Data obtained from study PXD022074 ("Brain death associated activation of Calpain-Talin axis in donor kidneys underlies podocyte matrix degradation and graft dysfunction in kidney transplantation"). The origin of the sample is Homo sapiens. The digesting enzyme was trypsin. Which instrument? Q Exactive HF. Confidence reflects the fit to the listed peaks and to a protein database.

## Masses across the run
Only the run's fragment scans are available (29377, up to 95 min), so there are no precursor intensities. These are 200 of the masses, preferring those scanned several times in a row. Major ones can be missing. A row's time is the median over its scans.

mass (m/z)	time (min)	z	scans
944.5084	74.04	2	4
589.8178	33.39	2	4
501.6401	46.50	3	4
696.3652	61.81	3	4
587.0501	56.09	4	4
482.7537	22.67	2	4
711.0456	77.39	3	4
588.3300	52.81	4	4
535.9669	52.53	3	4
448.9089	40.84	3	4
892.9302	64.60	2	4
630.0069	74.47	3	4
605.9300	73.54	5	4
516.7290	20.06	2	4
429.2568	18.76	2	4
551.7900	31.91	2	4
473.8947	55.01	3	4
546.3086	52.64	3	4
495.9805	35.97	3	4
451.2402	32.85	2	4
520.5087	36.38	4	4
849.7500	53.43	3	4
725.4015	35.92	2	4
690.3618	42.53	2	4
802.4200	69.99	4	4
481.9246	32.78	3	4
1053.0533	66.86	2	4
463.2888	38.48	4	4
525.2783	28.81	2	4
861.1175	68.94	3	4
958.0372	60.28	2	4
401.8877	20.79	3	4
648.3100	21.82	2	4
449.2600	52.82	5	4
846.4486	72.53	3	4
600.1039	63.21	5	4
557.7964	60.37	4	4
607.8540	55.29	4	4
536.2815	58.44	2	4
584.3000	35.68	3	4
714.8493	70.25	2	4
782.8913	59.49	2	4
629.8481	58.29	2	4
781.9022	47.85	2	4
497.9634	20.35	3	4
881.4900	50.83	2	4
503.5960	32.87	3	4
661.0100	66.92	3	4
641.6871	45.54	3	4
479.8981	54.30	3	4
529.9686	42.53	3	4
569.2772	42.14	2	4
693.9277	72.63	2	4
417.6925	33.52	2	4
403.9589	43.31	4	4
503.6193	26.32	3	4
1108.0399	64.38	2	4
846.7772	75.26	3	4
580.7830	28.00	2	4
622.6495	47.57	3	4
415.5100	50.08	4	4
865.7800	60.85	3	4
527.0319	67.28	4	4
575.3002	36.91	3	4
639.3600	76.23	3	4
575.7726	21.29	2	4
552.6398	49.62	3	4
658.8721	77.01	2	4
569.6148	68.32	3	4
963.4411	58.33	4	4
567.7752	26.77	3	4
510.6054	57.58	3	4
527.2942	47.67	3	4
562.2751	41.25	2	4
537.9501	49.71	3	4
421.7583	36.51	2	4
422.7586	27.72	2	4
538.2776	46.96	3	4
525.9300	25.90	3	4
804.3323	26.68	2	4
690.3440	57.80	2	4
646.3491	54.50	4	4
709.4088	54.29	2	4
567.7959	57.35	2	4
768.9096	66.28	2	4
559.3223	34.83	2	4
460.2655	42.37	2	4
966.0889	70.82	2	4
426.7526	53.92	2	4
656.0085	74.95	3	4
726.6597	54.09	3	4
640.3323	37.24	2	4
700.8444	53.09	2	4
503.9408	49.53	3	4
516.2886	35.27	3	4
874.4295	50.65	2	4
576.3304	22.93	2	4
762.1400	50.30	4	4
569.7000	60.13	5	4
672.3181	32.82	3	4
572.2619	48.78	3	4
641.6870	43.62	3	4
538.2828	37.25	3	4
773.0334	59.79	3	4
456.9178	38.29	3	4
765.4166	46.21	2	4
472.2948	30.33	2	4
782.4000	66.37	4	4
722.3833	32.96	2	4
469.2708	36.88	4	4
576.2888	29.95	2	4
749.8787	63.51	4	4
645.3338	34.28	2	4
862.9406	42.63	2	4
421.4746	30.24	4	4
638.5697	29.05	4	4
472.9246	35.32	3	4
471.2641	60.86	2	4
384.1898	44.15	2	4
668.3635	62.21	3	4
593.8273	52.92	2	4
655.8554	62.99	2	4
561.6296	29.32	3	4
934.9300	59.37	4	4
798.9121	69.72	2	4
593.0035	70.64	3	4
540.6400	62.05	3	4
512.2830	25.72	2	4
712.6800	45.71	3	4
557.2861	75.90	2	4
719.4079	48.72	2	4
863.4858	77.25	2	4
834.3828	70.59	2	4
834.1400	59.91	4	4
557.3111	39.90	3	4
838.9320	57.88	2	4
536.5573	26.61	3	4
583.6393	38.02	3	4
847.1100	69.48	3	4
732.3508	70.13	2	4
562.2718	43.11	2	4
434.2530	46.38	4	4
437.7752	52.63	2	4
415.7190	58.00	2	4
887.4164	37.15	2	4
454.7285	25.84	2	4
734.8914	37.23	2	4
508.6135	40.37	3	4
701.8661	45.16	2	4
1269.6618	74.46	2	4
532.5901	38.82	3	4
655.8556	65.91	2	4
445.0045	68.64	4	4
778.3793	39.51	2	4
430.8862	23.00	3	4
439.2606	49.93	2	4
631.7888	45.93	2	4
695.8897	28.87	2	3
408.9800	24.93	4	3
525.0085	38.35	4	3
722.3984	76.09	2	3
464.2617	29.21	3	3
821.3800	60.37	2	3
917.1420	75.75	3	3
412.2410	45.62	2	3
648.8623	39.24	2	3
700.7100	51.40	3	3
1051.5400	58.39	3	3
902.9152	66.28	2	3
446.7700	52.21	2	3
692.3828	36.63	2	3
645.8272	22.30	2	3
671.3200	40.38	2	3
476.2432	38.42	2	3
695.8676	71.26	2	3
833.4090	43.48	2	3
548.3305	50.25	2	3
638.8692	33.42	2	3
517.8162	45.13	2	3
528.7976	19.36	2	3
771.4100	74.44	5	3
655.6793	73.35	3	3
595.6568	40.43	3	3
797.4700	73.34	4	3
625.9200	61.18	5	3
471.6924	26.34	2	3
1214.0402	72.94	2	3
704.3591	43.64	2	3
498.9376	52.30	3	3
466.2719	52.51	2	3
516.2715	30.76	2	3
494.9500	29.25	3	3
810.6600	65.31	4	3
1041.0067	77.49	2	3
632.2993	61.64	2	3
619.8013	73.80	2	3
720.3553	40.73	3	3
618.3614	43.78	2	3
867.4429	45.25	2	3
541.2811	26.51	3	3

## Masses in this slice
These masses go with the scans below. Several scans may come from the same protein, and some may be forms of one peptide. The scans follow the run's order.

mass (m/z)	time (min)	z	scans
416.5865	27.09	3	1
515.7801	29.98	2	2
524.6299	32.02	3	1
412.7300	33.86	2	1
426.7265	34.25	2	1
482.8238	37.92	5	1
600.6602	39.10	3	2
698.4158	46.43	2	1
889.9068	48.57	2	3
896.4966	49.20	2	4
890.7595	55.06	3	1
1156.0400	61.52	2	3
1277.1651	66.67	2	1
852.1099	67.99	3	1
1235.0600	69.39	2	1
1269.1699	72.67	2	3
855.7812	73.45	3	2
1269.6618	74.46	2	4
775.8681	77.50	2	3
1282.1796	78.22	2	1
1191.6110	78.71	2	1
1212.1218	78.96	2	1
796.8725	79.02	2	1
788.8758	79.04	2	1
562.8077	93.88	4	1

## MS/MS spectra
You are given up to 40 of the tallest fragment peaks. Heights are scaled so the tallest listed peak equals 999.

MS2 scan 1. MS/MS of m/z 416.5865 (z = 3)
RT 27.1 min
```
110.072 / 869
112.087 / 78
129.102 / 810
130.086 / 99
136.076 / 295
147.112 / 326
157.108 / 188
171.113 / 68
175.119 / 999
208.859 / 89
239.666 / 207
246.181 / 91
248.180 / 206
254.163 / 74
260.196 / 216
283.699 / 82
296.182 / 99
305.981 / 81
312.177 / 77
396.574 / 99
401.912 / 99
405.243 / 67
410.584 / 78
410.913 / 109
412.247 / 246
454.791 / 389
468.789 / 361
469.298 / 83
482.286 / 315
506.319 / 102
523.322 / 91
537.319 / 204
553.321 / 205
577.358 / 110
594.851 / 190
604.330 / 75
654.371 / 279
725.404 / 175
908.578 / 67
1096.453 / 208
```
Explained peaks: 175.119 y1 | 312.177 y2 | 482.286 y4 | 553.321 y5 | 654.371 y6 | 725.404 y7 | 157.108 b2++ | 412.247 b8++ | 468.789 b9++ | 537.319 b10++ | 296.182 b2-NH3 | 506.319 b4-NH3 | 577.358 b5-NH3 | 410.584 precursor-H2O+++ | 410.913 precursor-NH3+++ | 171.113 int GL | 254.163 int RP | 110.072 imm H | 112.087 imm R-NH3
Peptide candidates:
* RRPIATAGLHR | 99%

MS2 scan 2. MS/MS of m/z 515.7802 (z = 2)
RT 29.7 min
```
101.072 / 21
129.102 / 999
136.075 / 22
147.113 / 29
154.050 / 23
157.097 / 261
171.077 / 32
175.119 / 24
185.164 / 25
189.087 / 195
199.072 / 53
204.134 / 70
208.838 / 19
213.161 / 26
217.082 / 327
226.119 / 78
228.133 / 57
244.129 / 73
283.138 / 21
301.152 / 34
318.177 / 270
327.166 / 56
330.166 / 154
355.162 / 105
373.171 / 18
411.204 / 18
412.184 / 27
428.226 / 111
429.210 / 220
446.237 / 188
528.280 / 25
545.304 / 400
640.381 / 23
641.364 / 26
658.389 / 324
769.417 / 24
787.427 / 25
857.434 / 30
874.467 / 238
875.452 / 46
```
Explained peaks: 147.113 y1 | 204.134 y2 | 318.177 y3 | 446.237 y4 | 545.304 y5 | 658.389 y6 | 787.427 y7 | 874.467 y8 | 157.097 b2 | 244.129 b3 | 373.171 b4 | 301.152 y3-NH3 | 428.226 y4-H2O | 429.210 y4-NH3 | 528.280 y5-NH3 | 641.364 y6-NH3 | 769.417 y7-H2O | 857.434 y8-NH3 | 226.119 b3-H2O | 355.162 b4-H2O | 129.102 a2 | 185.164 int IV-CO | 189.087 int SE-CO | 199.072 int SE-H2O | 213.161 int IV | 217.082 int SE | 228.133 int VQ | 330.166 int SEI | 101.072 imm Q
Peptide candidates:
* GVSEIVQNGK | 99%

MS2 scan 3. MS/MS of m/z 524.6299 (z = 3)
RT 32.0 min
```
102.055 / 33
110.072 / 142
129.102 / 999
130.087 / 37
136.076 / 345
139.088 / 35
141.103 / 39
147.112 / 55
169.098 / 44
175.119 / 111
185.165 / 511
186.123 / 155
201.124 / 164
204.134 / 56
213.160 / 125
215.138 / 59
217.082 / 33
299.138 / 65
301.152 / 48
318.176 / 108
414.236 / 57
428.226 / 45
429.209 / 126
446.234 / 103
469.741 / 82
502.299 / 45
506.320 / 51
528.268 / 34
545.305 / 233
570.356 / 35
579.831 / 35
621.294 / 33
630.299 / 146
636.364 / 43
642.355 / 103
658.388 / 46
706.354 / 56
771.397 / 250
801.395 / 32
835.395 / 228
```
Compared with scan 2, the neutral mass is about 541.32 Da heavier. Recurring here: scan 2's y1, y2, y3, y4, y5 and y6.
Explained peaks: 147.112 y1 | 204.134 y2 | 318.176 y3 | 446.234 y4 | 545.305 y5 | 658.388 y6 | 579.831 y11++ | 636.364 y12++ | 186.123 b2 | 301.152 b3 | 414.236 b4 | 129.102 y1-H2O | 130.087 y1-NH3 | 428.226 y4-H2O | 429.209 y4-NH3 | 169.098 b2-NH3 | 102.055 imm E
Peptide candidates:
* GKDIKGVSEIVQNGK | 99%

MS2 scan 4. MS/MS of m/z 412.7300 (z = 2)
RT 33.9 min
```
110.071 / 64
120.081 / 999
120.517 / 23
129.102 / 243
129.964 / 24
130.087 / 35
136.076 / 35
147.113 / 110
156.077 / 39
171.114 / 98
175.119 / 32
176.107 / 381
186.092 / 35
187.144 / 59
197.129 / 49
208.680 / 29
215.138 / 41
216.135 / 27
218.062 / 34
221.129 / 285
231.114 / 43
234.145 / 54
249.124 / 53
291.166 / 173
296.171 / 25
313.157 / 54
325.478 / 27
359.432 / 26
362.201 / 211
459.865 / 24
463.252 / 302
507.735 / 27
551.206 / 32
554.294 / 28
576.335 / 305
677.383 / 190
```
Explained peaks: 147.113 y1 | 234.145 y2 | 291.166 y3 | 576.335 y6 | 677.383 y7 | 249.124 b2 | 463.252 b4 | 129.102 y1-H2O | 130.087 y1-NH3 | 216.135 y2-H2O | 231.114 b2-H2O | 221.129 a2 | 187.144 int TI-CO | 197.129 int TI-H2O | 215.138 int TI | 120.081 imm F
Peptide candidates:
* FTITAGSK | 99%

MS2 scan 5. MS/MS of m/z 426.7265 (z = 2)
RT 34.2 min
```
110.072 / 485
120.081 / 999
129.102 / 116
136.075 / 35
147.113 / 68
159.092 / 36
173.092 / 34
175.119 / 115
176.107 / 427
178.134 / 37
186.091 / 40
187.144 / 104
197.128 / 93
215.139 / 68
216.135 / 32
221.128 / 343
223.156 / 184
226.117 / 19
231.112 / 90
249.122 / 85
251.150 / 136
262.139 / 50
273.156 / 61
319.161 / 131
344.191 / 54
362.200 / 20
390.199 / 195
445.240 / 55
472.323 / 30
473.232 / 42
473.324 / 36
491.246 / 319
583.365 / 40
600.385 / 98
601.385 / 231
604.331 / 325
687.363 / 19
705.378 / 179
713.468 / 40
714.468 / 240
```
Compared with scan 4, this peptide measures about 27.99 Da heavier. The peaks in common include scan 4's b2 and y1. Moved by the same mass: that scan's y2 to 262.139, y3 to 319.161, y6 to 604.331, y7 to 705.378.
Explained peaks: 147.113 y1 | 262.139 y2 | 319.161 y3 | 390.199 y4 | 491.246 y5 | 604.331 y6 | 705.378 y7 | 249.122 b2 | 129.102 y1-H2O | 473.232 y5-H2O | 687.363 y7-H2O | 231.112 b2-H2O | 445.240 b4-H2O | 221.128 a2 | 173.092 int TA | 187.144 int TI-CO | 197.128 int TI-H2O | 215.139 int TI | 120.081 imm F
Peptide candidates:
* FTITAGS(+27.99)K | 90%

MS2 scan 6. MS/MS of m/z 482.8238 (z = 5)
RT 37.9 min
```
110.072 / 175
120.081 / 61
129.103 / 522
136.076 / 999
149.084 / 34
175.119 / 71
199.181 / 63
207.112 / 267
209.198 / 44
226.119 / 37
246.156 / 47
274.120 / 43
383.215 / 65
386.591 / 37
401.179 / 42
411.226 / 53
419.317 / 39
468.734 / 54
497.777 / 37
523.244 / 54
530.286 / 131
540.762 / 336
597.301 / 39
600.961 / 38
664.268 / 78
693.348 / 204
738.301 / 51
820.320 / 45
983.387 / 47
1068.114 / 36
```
Explained peaks: 175.119 y1 | 246.156 y2 | 383.215 y3 | 530.286 y4 | 693.348 y5 | 411.226 y6++ | 468.734 y7++ | 540.762 y9++ | 597.301 y10++ | 207.112 a2 | 110.072 imm H | 120.081 imm F | 136.076 imm Y
Peptide candidates:
* AYSDM(+15.99)REANYIGSDKYFHAR | 90%

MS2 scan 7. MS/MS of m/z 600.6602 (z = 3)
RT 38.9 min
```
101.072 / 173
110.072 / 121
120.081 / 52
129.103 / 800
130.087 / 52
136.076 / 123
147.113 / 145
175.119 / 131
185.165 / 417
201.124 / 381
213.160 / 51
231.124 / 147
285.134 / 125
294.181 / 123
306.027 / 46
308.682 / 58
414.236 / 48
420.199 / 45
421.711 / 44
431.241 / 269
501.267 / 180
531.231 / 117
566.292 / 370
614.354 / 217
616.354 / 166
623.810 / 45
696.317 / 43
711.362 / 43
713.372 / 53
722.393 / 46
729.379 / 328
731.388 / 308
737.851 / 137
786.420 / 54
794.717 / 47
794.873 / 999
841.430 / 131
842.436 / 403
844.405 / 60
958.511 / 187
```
Explained peaks: 147.113 y1 | 294.181 y2 | 431.241 y3 | 616.354 y5 | 308.682 y5++ | 731.388 y6 | 958.511 y8 | 722.393 y13++ | 786.420 y14++ | 414.236 b4 | 729.379 b7 | 129.103 y1-H2O | 130.087 y1-NH3 | 421.711 y7-NH3++ | 713.372 y13-H2O++ | 711.362 b7-H2O | 201.124 a2 | 101.072 imm Q | 110.072 imm H | 120.081 imm F
Peptide candidates:
* DIKGVSEIVQN(+0.98)GKHFK | 98%

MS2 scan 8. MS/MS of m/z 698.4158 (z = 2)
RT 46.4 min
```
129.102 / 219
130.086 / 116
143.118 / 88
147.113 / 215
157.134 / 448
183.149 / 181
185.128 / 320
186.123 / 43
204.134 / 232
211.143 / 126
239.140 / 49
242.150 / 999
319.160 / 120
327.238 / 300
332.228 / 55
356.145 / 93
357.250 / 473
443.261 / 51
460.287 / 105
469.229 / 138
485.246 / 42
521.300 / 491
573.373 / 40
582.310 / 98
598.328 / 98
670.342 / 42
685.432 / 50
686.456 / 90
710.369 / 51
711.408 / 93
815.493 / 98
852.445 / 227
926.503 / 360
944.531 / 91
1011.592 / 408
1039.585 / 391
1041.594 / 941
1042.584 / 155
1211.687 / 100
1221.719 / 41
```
Explained peaks: 147.113 y1 | 204.134 y2 | 332.228 y3 | 460.287 y4 | 573.373 y5 | 686.456 y6 | 815.493 y7 | 944.531 y8 | 1041.594 y9 | 521.300 y9++ | 1211.687 y11 | 185.128 b2 | 242.150 b3 | 710.369 b7 | 129.102 y1-H2O | 130.086 y1-NH3 | 186.123 y2-H2O | 443.261 y4-NH3 | 157.134 a2 | 183.149 int LP-CO | 211.143 int LP | 356.145 int PEE | 469.229 int LPEE | 582.310 int PEELI
Peptide candidates:
* AIGLPEELIQKGK | 99%

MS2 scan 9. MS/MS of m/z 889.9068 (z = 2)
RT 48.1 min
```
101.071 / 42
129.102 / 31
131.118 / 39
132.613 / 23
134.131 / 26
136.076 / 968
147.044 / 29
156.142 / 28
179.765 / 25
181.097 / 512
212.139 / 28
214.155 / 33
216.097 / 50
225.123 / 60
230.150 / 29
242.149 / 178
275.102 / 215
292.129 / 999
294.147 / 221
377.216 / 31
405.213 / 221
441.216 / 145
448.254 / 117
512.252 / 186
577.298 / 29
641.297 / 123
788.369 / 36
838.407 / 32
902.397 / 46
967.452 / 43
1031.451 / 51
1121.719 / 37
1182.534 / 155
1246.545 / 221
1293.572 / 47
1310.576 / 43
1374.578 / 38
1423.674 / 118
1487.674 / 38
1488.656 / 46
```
Explained peaks: 294.147 y2 | 441.216 y3 | 512.252 y4 | 641.297 y5 | 788.369 y6 | 902.397 y7 | 1031.451 y8 | 1246.545 y10 | 1487.674 y12 | 292.129 b2 | 405.213 b3 | 129.102 y1-H2O | 230.150 y2-CH4SO | 448.254 y4-CH4SO | 577.298 y5-CH4SO | 838.407 y7-CH4SO | 967.452 y8-CH4SO | 1182.534 y10-CH4SO | 275.102 b2-NH3 | 377.216 a3 | 214.155 int QL-CO | 216.097 int QS | 242.149 int QL | 101.071 imm Q | 136.076 imm Y
Peptide candidates:
* YQLQSQENFEAFM(+15.99)K | 99%

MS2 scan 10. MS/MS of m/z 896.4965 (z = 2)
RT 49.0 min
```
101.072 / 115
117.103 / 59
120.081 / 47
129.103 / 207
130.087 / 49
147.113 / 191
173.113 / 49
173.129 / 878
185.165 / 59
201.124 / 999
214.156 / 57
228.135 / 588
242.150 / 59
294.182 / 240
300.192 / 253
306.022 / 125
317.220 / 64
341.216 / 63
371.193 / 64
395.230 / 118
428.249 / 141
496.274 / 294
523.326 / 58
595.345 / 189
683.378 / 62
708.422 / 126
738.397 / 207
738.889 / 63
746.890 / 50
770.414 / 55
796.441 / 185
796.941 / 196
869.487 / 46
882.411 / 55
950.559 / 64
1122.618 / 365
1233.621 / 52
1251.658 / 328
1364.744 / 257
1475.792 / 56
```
Explained peaks: 147.113 y1 | 294.182 y2 | 395.230 y3 | 496.274 y4 | 595.345 y5 | 708.422 y6 | 950.559 y8 | 1122.618 y10 | 1251.658 y11 | 1364.744 y12 | 796.441 y14++ | 201.124 b2 | 300.192 b3 | 428.249 b4 | 129.103 y1-H2O | 130.087 y1-NH3 | 1475.792 y13-NH3 | 738.397 y13-NH3++ | 523.326 b5-H2O | 173.129 a2 | 214.156 int QL-CO | 228.135 int VQ | 242.150 int QL | 341.216 int VQL | 371.193 int QLE | 101.072 imm Q | 120.081 imm F | 796.941 y14++ isotope
Peptide candidates:
* TVVQLEGDNKLVTTFK | 99%

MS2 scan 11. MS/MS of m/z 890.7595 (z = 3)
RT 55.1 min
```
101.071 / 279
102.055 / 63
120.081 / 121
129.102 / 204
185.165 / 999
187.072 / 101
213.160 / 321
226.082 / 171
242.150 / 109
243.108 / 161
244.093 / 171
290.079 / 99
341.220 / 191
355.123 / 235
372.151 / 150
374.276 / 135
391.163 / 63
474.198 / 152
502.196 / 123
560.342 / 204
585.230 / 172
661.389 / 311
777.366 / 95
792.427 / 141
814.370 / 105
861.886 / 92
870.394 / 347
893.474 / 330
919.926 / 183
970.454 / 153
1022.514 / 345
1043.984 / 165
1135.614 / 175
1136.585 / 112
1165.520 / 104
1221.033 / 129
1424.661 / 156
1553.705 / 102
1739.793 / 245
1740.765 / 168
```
Explained peaks: 374.276 y3 | 560.342 y5 | 661.389 y6 | 792.427 y7 | 893.474 y8 | 1022.514 y9 | 1135.614 y10 | 1424.661 y12 | 1553.705 y13 | 777.366 y13++ | 1739.793 y15 | 870.394 y15++ | 919.926 y16++ | 970.454 y17++ | 1043.984 y18++ | 1165.520 y20++ | 213.160 b2 | 341.220 b3 | 129.102 y1-H2O | 861.886 y15-NH3++ | 1221.033 y21-NH3++ | 185.165 a2 | 187.072 int GE | 226.082 int NE-H2O | 242.150 int IQ | 243.108 int QN | 244.093 int NE | 290.079 int EC(+57.02) | 372.151 int QNE | 391.163 int NEF | 101.071 imm Q | 102.055 imm E | 120.081 imm F
Peptide candidates:
* VIQNEFTVGEEC(+57.02)ELETMTGEKVK | 99%

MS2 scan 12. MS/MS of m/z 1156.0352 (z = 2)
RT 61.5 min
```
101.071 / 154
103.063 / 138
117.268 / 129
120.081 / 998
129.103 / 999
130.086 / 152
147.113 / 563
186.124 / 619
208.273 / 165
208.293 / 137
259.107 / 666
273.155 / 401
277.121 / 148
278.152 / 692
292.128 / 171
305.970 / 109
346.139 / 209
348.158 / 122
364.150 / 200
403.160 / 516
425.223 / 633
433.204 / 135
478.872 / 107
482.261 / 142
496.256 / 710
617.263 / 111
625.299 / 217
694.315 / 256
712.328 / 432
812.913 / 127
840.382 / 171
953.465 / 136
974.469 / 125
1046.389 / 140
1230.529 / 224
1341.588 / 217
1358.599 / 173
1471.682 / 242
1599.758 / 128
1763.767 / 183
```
Explained peaks: 147.113 y1 | 278.152 y2 | 425.223 y3 | 496.256 y4 | 625.299 y5 | 1230.529 y10 | 1358.599 y11 | 1471.682 y12 | 1599.758 y13 | 974.469 y16++ | 277.121 b2 | 364.150 b3 | 712.328 b6 | 840.382 b7 | 953.465 b8 | 129.103 y1-H2O | 130.086 y1-NH3 | 1341.588 y11-NH3 | 259.107 b2-H2O | 346.139 b3-H2O | 403.160 b4-H2O | 694.315 b6-H2O | 186.124 int GK | 273.155 int SGK | 292.128 int YQ | 101.071 imm Q | 120.081 imm F
Peptide candidates:
* (+42.01)-SFSGKYQLQSQENFEAFMK | 99%

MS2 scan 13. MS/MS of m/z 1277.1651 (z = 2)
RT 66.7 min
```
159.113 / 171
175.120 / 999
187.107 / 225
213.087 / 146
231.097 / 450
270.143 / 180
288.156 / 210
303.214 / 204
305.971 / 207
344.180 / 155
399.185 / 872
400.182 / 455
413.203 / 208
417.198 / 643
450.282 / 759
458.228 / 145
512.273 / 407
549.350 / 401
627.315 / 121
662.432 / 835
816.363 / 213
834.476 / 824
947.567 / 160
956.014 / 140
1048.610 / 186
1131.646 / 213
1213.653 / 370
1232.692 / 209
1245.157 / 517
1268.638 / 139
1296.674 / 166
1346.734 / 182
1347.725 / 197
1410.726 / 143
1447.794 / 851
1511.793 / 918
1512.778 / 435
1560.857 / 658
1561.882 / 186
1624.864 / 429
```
Explained peaks: 175.120 y1 | 303.214 y2 | 450.282 y3 | 549.350 y4 | 662.432 y5 | 834.476 y7 | 947.567 y8 | 1048.610 y9 | 1296.674 y11 | 1410.726 y12 | 1511.793 y13 | 1624.864 y14 | 187.107 b2 | 288.156 b3 | 417.198 b4 | 816.363 b8 | 1131.646 y10-CH4SO | 1232.692 y11-CH4SO | 1346.734 y12-CH4SO | 1447.794 y13-CH4SO | 270.143 b3-H2O | 399.185 b4-H2O | 512.273 b5-H2O | 159.113 a2 | 1245.157 precursor-CH4SO++ | 1268.638 precursor-NH3++ | 213.087 int TE-H2O | 231.097 int TE | 344.180 int TEL | 400.182 int LNGD
Peptide candidates:
* SVTELNGDIITNTM(+15.99)TLGDIVFKR | 99%

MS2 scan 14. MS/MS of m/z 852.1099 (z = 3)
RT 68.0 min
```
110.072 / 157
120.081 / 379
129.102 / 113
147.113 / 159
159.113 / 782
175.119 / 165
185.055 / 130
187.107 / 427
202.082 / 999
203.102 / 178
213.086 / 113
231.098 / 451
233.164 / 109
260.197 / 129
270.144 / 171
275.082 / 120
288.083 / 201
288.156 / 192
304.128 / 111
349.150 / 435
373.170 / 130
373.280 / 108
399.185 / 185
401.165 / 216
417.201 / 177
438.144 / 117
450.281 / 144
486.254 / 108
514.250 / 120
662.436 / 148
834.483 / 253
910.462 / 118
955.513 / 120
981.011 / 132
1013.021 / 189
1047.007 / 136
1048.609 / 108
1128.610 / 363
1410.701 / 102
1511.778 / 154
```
Against scan 13, the neutral mass is about 0.99 Da heavier. The peaks in common include scan 13's b3, b4, y1, y3, y5, y7, y9 and y13.
Explained peaks: 175.119 y1 | 450.281 y3 | 662.436 y5 | 834.483 y7 | 1048.609 y9 | 1511.778 y13 | 955.513 y17++ | 1013.021 y18++ | 187.107 b2 | 288.156 b3 | 417.201 b4 | 270.144 b3-H2O | 399.185 b4-H2O | 159.113 a2 | 203.102 int TE-CO | 213.086 int TE-H2O | 231.098 int TE | 288.083 int N(+0.98)GD | 401.165 int LN(+0.98)GD | 120.081 imm F
Peptide candidates:
* SVTELN(+0.98)GDIITNTM(+15.99)TLGDIVFKR | 98%

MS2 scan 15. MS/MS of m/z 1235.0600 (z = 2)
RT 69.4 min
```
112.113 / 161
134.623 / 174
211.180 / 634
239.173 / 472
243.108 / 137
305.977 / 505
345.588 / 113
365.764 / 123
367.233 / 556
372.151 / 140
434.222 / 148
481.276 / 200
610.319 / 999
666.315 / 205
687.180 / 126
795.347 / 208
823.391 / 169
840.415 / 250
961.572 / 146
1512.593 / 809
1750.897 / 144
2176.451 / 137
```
Explained peaks: 434.222 y4 | 666.315 y6 | 795.347 y7 | 1512.593 y13 | 239.173 b2 | 367.233 b3 | 481.276 b4 | 610.319 b5 | 840.415 b7-H2O | 211.180 a2 | 243.108 int QN | 372.151 int QNE
Peptide candidates:
* (+26.02)-VIQNEFTVGEEC(+57.02)ELETMTGEK | 40%

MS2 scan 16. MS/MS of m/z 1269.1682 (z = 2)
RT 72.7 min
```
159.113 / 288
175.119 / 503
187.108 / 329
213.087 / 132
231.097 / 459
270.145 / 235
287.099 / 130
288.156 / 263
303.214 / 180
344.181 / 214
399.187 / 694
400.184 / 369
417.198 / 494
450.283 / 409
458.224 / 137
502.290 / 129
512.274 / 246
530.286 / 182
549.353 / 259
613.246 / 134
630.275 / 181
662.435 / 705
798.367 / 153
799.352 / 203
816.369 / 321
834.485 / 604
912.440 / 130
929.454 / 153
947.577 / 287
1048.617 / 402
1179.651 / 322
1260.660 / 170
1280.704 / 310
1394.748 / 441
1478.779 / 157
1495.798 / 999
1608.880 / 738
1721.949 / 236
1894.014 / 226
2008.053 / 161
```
Relative to scan 13, this peptide measures about 15.99 Da lighter. The peaks in common include scan 13's y1, y2, y3, y4, y5, y7, y8 and y9. Shifted by that mass: scan 13's y11 to 1280.704, y12 to 1394.748, y13 to 1495.798, y14 to 1608.880.
Explained peaks: 175.119 y1 | 303.214 y2 | 450.283 y3 | 549.353 y4 | 662.435 y5 | 834.485 y7 | 947.577 y8 | 1048.617 y9 | 1179.651 y10 | 1280.704 y11 | 1394.748 y12 | 1495.798 y13 | 1608.880 y14 | 1721.949 y15 | 1894.014 y17 | 2008.053 y18 | 187.108 b2 | 288.156 b3 | 417.198 b4 | 530.286 b5 | 816.369 b8 | 929.454 b9 | 1478.779 y13-NH3 | 270.145 b3-H2O | 399.187 b4-H2O | 512.274 b5-H2O | 798.367 b8-H2O | 799.352 b8-NH3 | 912.440 b9-NH3 | 159.113 a2 | 502.290 a5 | 1260.660 precursor-NH3++ | 213.087 int TE-H2O | 231.097 int TE | 287.099 int NGD | 344.181 int TEL | 400.184 int LNGD | 458.224 int TELN
Peptide candidates:
* SVTELNGDIITNTMTLGDIVFKR | 99%

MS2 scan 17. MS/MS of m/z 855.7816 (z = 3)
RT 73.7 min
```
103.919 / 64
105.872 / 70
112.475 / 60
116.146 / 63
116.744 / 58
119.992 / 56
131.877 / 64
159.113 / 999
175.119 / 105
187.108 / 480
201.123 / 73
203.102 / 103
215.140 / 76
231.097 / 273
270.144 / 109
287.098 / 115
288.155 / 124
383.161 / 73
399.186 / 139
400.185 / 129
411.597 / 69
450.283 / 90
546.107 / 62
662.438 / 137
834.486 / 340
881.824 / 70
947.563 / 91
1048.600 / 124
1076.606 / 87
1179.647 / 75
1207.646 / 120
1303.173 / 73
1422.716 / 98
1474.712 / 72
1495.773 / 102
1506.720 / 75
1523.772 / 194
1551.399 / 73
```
Relative to scan 16, this peptide measures about 28.00 Da heavier. Shared peaks include scan 16's b2, b3, y1, y3, y5, y7 and y8. Shifted by that mass: that scan's y9 to 1076.606, y10 to 1207.646, y13 to 1523.772.
Explained peaks: 175.119 y1 | 450.283 y3 | 662.438 y5 | 834.486 y7 | 947.563 y8 | 1076.606 y9 | 1207.646 y10 | 1422.716 y12 | 1523.772 y13 | 187.108 b2 | 288.155 b3 | 270.144 b3-H2O | 399.186 b4-H2O | 159.113 a2 | 201.123 int VT | 203.102 int TE-CO | 215.140 int IT | 231.097 int TE | 287.098 int NGD | 400.185 int LNGD
Peptide candidates:
* SVTELNGDIITNTMT(+27.99)LGDIVFKR | 65%
* SVTELNGDIITNT(+27.99)MTLGDIVFKR | 15%
* SVTELNGDIIT(+27.99)NTMTLGDIVFKR | 10%
The peaks do not settle the modification site.

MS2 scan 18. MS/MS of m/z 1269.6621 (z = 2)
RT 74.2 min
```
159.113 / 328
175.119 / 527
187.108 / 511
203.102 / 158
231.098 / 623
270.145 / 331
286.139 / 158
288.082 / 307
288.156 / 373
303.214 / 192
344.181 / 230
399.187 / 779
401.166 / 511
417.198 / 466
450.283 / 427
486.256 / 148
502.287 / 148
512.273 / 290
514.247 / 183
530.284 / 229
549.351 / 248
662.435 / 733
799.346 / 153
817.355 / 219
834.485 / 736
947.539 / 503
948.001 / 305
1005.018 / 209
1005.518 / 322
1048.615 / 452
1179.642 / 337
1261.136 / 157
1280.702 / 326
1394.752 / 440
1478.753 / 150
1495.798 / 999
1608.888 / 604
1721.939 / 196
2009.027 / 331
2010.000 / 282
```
Explained peaks: no assignments
Peptide candidates: unidentified

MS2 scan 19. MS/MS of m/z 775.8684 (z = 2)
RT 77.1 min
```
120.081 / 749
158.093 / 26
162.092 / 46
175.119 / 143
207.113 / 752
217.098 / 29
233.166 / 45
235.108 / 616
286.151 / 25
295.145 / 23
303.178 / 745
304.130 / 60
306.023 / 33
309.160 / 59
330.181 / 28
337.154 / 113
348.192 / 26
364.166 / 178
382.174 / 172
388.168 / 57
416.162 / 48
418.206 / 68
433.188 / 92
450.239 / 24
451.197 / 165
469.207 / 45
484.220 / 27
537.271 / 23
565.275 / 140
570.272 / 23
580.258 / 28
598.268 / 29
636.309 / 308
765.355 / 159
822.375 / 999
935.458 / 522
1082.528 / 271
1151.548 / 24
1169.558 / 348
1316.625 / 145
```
Explained peaks: 175.119 y1 | 303.178 y3 | 418.206 y4 | 565.275 y5 | 636.309 y6 | 765.355 y7 | 822.375 y8 | 935.458 y9 | 1082.528 y10 | 1169.558 y11 | 1316.625 y12 | 235.108 b2 | 382.174 b3 | 469.207 b4 | 158.093 y1-NH3 | 286.151 y3-NH3 | 1151.548 y11-H2O | 217.098 b2-H2O | 364.166 b3-H2O | 451.197 b4-H2O | 598.268 b5-H2O | 207.113 a2 | 295.145 int FF | 330.181 int SFL-H2O | 348.192 int SFL | 120.081 imm F
Peptide candidates:
* SFFSFLGEAFDGAR | 99%

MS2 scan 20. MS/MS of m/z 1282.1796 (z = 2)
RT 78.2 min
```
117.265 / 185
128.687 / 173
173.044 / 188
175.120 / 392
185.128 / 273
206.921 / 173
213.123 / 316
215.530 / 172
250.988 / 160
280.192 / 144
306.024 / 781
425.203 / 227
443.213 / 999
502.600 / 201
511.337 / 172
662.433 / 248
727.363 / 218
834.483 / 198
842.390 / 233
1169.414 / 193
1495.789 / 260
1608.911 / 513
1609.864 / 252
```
Explained peaks: 175.120 y1 | 662.433 y5 | 834.483 y7 | 1495.789 y13 | 213.123 b2 | 443.213 b4 | 727.363 b7 | 842.390 b8 | 425.203 b4-H2O | 185.128 a2
Peptide candidates:
* (+26.02)-SVTELNGDIITNTMTLGDIVFKR | 40%

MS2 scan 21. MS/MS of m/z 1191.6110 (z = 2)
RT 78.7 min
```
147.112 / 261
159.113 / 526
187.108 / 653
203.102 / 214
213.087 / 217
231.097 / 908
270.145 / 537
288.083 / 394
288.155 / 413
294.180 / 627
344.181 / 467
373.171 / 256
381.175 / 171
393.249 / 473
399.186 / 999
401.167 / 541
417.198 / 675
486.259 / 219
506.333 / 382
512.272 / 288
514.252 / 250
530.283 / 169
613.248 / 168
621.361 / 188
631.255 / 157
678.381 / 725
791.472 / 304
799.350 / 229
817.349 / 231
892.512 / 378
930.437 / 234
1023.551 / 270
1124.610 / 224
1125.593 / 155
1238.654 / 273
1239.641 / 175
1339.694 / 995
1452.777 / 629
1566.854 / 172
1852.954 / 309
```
Against scan 16, the neutral mass is about 155.11 Da lighter. Shared peaks include scan 16's b2, b3, b4 and b5. Shifted by that mass: that scan's y18 to 1852.954 (y17 here).
Explained peaks: 147.112 y1 | 294.180 y2 | 393.249 y3 | 506.333 y4 | 621.361 y5 | 678.381 y6 | 791.472 y7 | 892.512 y8 | 1023.551 y9 | 1124.610 y10 | 1238.654 y11 | 1339.694 y12 | 1452.777 y13 | 1852.954 y17 | 187.108 b2 | 288.155 b3 | 417.198 b4 | 530.283 b5 | 817.349 b8 | 930.437 b9 | 270.145 b3-H2O | 399.186 b4-H2O | 512.272 b5-H2O | 799.350 b8-H2O | 159.113 a2 | 203.102 int TE-CO | 213.087 int TE-H2O | 231.097 int TE | 288.083 int N(+0.98)GD | 344.181 int TEL | 401.167 int LN(+0.98)GD
Peptide candidates:
* SVTELN(+0.98)GDIITNTMTLGDIVFK | 95%

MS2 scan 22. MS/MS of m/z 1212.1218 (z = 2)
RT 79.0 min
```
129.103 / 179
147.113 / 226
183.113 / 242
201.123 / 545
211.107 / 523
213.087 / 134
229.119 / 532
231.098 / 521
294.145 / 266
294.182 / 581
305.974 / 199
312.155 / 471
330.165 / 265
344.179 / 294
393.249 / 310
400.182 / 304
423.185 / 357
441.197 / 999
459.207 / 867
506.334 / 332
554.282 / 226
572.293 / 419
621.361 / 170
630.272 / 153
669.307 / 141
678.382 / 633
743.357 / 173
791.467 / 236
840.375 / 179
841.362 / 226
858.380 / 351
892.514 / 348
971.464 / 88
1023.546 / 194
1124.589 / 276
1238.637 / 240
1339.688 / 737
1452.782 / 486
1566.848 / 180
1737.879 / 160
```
Compared with scan 21, the neutral mass is about 41.02 Da heavier. The peaks in common include scan 21's y6, y7, y8, y9, y10, y11, y12 and y13. Shifted by that mass: that scan's b8 to 858.380, b9 to 971.464.
Explained peaks: 147.113 y1 | 294.182 y2 | 393.249 y3 | 506.334 y4 | 621.361 y5 | 678.382 y6 | 791.467 y7 | 892.514 y8 | 1023.546 y9 | 1124.589 y10 | 1238.637 y11 | 1339.688 y12 | 1452.782 y13 | 229.119 b2 | 330.165 b3 | 459.207 b4 | 572.293 b5 | 743.357 b7 | 858.380 b8 | 971.464 b9 | 129.103 y1-H2O | 211.107 b2-H2O | 312.155 b3-H2O | 441.197 b4-H2O | 554.282 b5-H2O | 669.307 b6-NH3 | 840.375 b8-H2O | 841.362 b8-NH3 | 201.123 a2 | 213.087 int TE-H2O | 231.098 int TE | 344.179 int TEL | 400.182 int LNGD
Peptide candidates:
* (+42.01)-SVTELNGDIITNTMTLGDIVFK | 90%

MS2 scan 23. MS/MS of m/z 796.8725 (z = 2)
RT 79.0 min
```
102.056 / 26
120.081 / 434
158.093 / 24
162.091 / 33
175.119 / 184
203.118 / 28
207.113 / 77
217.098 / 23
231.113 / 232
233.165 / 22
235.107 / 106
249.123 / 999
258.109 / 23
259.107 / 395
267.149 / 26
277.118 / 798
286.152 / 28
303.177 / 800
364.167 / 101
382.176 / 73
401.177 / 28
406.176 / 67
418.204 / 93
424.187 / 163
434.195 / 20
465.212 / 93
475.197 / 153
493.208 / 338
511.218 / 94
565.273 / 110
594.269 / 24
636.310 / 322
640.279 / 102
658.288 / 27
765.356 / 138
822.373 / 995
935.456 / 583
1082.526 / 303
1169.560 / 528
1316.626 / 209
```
Against scan 19, this peptide measures about 42.01 Da heavier. Recurring here: that scan's y5, y6, y7, y8, y9, y10, y11 and y12. Shifted by that mass: that scan's b2 to 277.118, b3 to 424.187, b4 to 511.218.
Explained peaks: 175.119 y1 | 303.177 y3 | 418.204 y4 | 565.273 y5 | 636.310 y6 | 765.356 y7 | 822.373 y8 | 935.456 y9 | 1082.526 y10 | 1169.560 y11 | 1316.626 y12 | 277.118 b2 | 424.187 b3 | 511.218 b4 | 658.288 b5 | 158.093 y1-NH3 | 286.152 y3-NH3 | 401.177 y4-NH3 | 259.107 b2-H2O | 406.176 b3-H2O | 493.208 b4-H2O | 640.279 b5-H2O | 102.056 a1 | 249.123 a2 | 207.113 int FS-CO | 217.098 int FS-H2O | 235.107 int FS | 258.109 int GEA | 364.167 int FFS-H2O | 382.176 int FFS | 120.081 imm F
Peptide candidates:
* (+42.01)-SFFSFLGEAFDGAR | 85%

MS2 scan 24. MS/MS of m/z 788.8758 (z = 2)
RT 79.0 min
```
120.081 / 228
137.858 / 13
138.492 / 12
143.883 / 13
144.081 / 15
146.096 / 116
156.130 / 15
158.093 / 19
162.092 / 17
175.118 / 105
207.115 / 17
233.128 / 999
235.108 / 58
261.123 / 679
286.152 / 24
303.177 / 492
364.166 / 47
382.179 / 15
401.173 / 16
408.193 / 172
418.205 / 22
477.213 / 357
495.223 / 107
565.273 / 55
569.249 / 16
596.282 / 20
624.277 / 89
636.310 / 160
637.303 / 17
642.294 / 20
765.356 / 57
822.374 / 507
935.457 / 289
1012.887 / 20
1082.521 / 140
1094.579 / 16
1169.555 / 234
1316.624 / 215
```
Compared with scan 19, this peptide measures about 26.01 Da heavier. Shared peaks include that scan's y5, y6, y7, y8, y9, y10, y11 and y12. Shifted by that mass: scan 19's b2 to 261.123, b3 to 408.193, b4 to 495.223.
Explained peaks: 175.118 y1 | 303.177 y3 | 418.205 y4 | 565.273 y5 | 636.310 y6 | 765.356 y7 | 822.374 y8 | 935.457 y9 | 1082.521 y10 | 1169.555 y11 | 1316.624 y12 | 261.123 b2 | 408.193 b3 | 495.223 b4 | 642.294 b5 | 158.093 y1-NH3 | 286.152 y3-NH3 | 477.213 b4-H2O | 624.277 b5-H2O | 233.128 a2 | 207.115 int FS-CO | 235.108 int FS | 120.081 imm F
Peptide candidates:
* (+26.02)-SFFSFLGEAFDGAR | 85%

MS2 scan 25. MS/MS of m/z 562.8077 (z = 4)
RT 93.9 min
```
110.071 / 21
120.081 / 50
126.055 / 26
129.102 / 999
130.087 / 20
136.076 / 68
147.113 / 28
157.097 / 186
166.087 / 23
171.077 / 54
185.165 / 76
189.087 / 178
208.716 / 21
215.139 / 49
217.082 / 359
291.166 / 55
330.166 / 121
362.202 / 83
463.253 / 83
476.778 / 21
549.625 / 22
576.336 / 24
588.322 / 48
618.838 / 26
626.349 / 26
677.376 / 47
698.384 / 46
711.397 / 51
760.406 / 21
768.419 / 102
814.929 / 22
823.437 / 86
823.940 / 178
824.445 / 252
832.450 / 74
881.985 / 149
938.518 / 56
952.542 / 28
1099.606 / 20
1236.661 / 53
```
Relative to scan 4, the neutral mass is about 1423.76 Da heavier. Recurring here: that scan's y1, y3, y6 and y7.
Explained peaks: 147.113 y1 | 291.166 y3 | 362.202 y4 | 463.253 y5 | 576.336 y6 | 677.376 y7 | 824.445 y8 | 952.542 y9 | 476.778 y9++ | 1099.606 y10 | 1236.661 y11 | 618.838 y11++ | 711.397 y13++ | 768.419 y14++ | 832.450 y15++ | 881.985 y16++ | 588.322 y16+++ | 938.518 y17++ | 157.097 b2 | 130.087 y1-NH3 | 823.437 y15-H2O++ | 823.940 y15-NH3++ | 129.102 a2 | 189.087 int SE-CO | 215.139 int TI | 217.082 int SE | 330.166 int SEI | 110.071 imm H | 120.081 imm F
Peptide candidates:
* GVSEIVQNGKHFKFTITAGSK | 99%

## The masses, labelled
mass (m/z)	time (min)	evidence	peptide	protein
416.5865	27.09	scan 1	RRPIATAGLHR	NDUFC2 (or a close relative)
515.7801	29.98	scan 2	GVSEIVQNGK	FABP1
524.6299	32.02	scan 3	GKDIKGVSEIVQNGK	FABP1
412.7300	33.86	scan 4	FTITAGSK	FABP1
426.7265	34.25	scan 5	FTITAGS(+27.99)K	FABP1
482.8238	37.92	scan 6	AYSDM(+15.99)REANYIGSDKYFHAR	SAA2 (or a close relative)
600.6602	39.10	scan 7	DIKGVSEIVQN(+0.98)GKHFK	FABP1
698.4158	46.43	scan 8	AIGLPEELIQKGK	FABP1
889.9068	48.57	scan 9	YQLQSQENFEAFM(+15.99)K	FABP1
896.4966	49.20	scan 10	TVVQLEGDNKLVTTFK	FABP1 (or a close relative)
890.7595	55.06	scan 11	VIQNEFTVGEEC(+57.02)ELETMTGEKVK	FABP1 (or a close relative)
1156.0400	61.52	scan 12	(+42.01)-SFSGKYQLQSQENFEAFMK	FABP1
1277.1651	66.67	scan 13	SVTELNGDIITNTM(+15.99)TLGDIVFKR	FABP1 (or a close relative)
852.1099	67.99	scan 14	SVTELN(+0.98)GDIITNTM(+15.99)TLGDIVFKR	FABP1 (or a close relative)
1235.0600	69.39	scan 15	(+26.02)-VIQNEFTVGEEC(+57.02)ELETMTGEK (only a guess)	FABP1 (or a close relative), if the peptide is right
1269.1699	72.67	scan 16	SVTELNGDIITNTMTLGDIVFKR	FABP1 (or a close relative)
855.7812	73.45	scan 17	SVTELNGDIITNTMT(+27.99)LGDIVFKR (site uncertain)	FABP1 (or a close relative)
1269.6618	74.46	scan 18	unknown	-
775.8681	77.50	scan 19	SFFSFLGEAFDGAR	SAA2 (or a close relative)
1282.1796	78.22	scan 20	(+26.02)-SVTELNGDIITNTMTLGDIVFKR (only a guess)	FABP1 (or a close relative), if the peptide is right
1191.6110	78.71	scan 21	SVTELN(+0.98)GDIITNTMTLGDIVFK	FABP1 (or a close relative)
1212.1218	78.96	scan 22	(+42.01)-SVTELNGDIITNTMTLGDIVFK	FABP1 (or a close relative)
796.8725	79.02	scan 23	(+42.01)-SFFSFLGEAFDGAR	SAA2 (or a close relative)
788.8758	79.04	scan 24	(+26.02)-SFFSFLGEAFDGAR	SAA2 (or a close relative)
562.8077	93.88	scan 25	GVSEIVQNGKHFKFTITAGSK	FABP1

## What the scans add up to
- Scans 2, 3, 4, 5, 7, 8, 9, 10, 11, 12, 13, 14, 16, 17, 21, 22 and 25: 12 peptides of Fatty acid-binding protein, liver (FABP1, P07148). These scans cover residues 2-96 and 100-122 of its 127 residues. 4 of the peptides could also come from a close relative. Scans 15 and 20 may belong here too.
- Scans 6, 19, 23 and 24: 2 peptides of Serum amyloid A-2 protein (SAA2, P0DJI9). These scans cover residues 20-33 and 38-57 of its 122 residues. Each could also come from a close relative.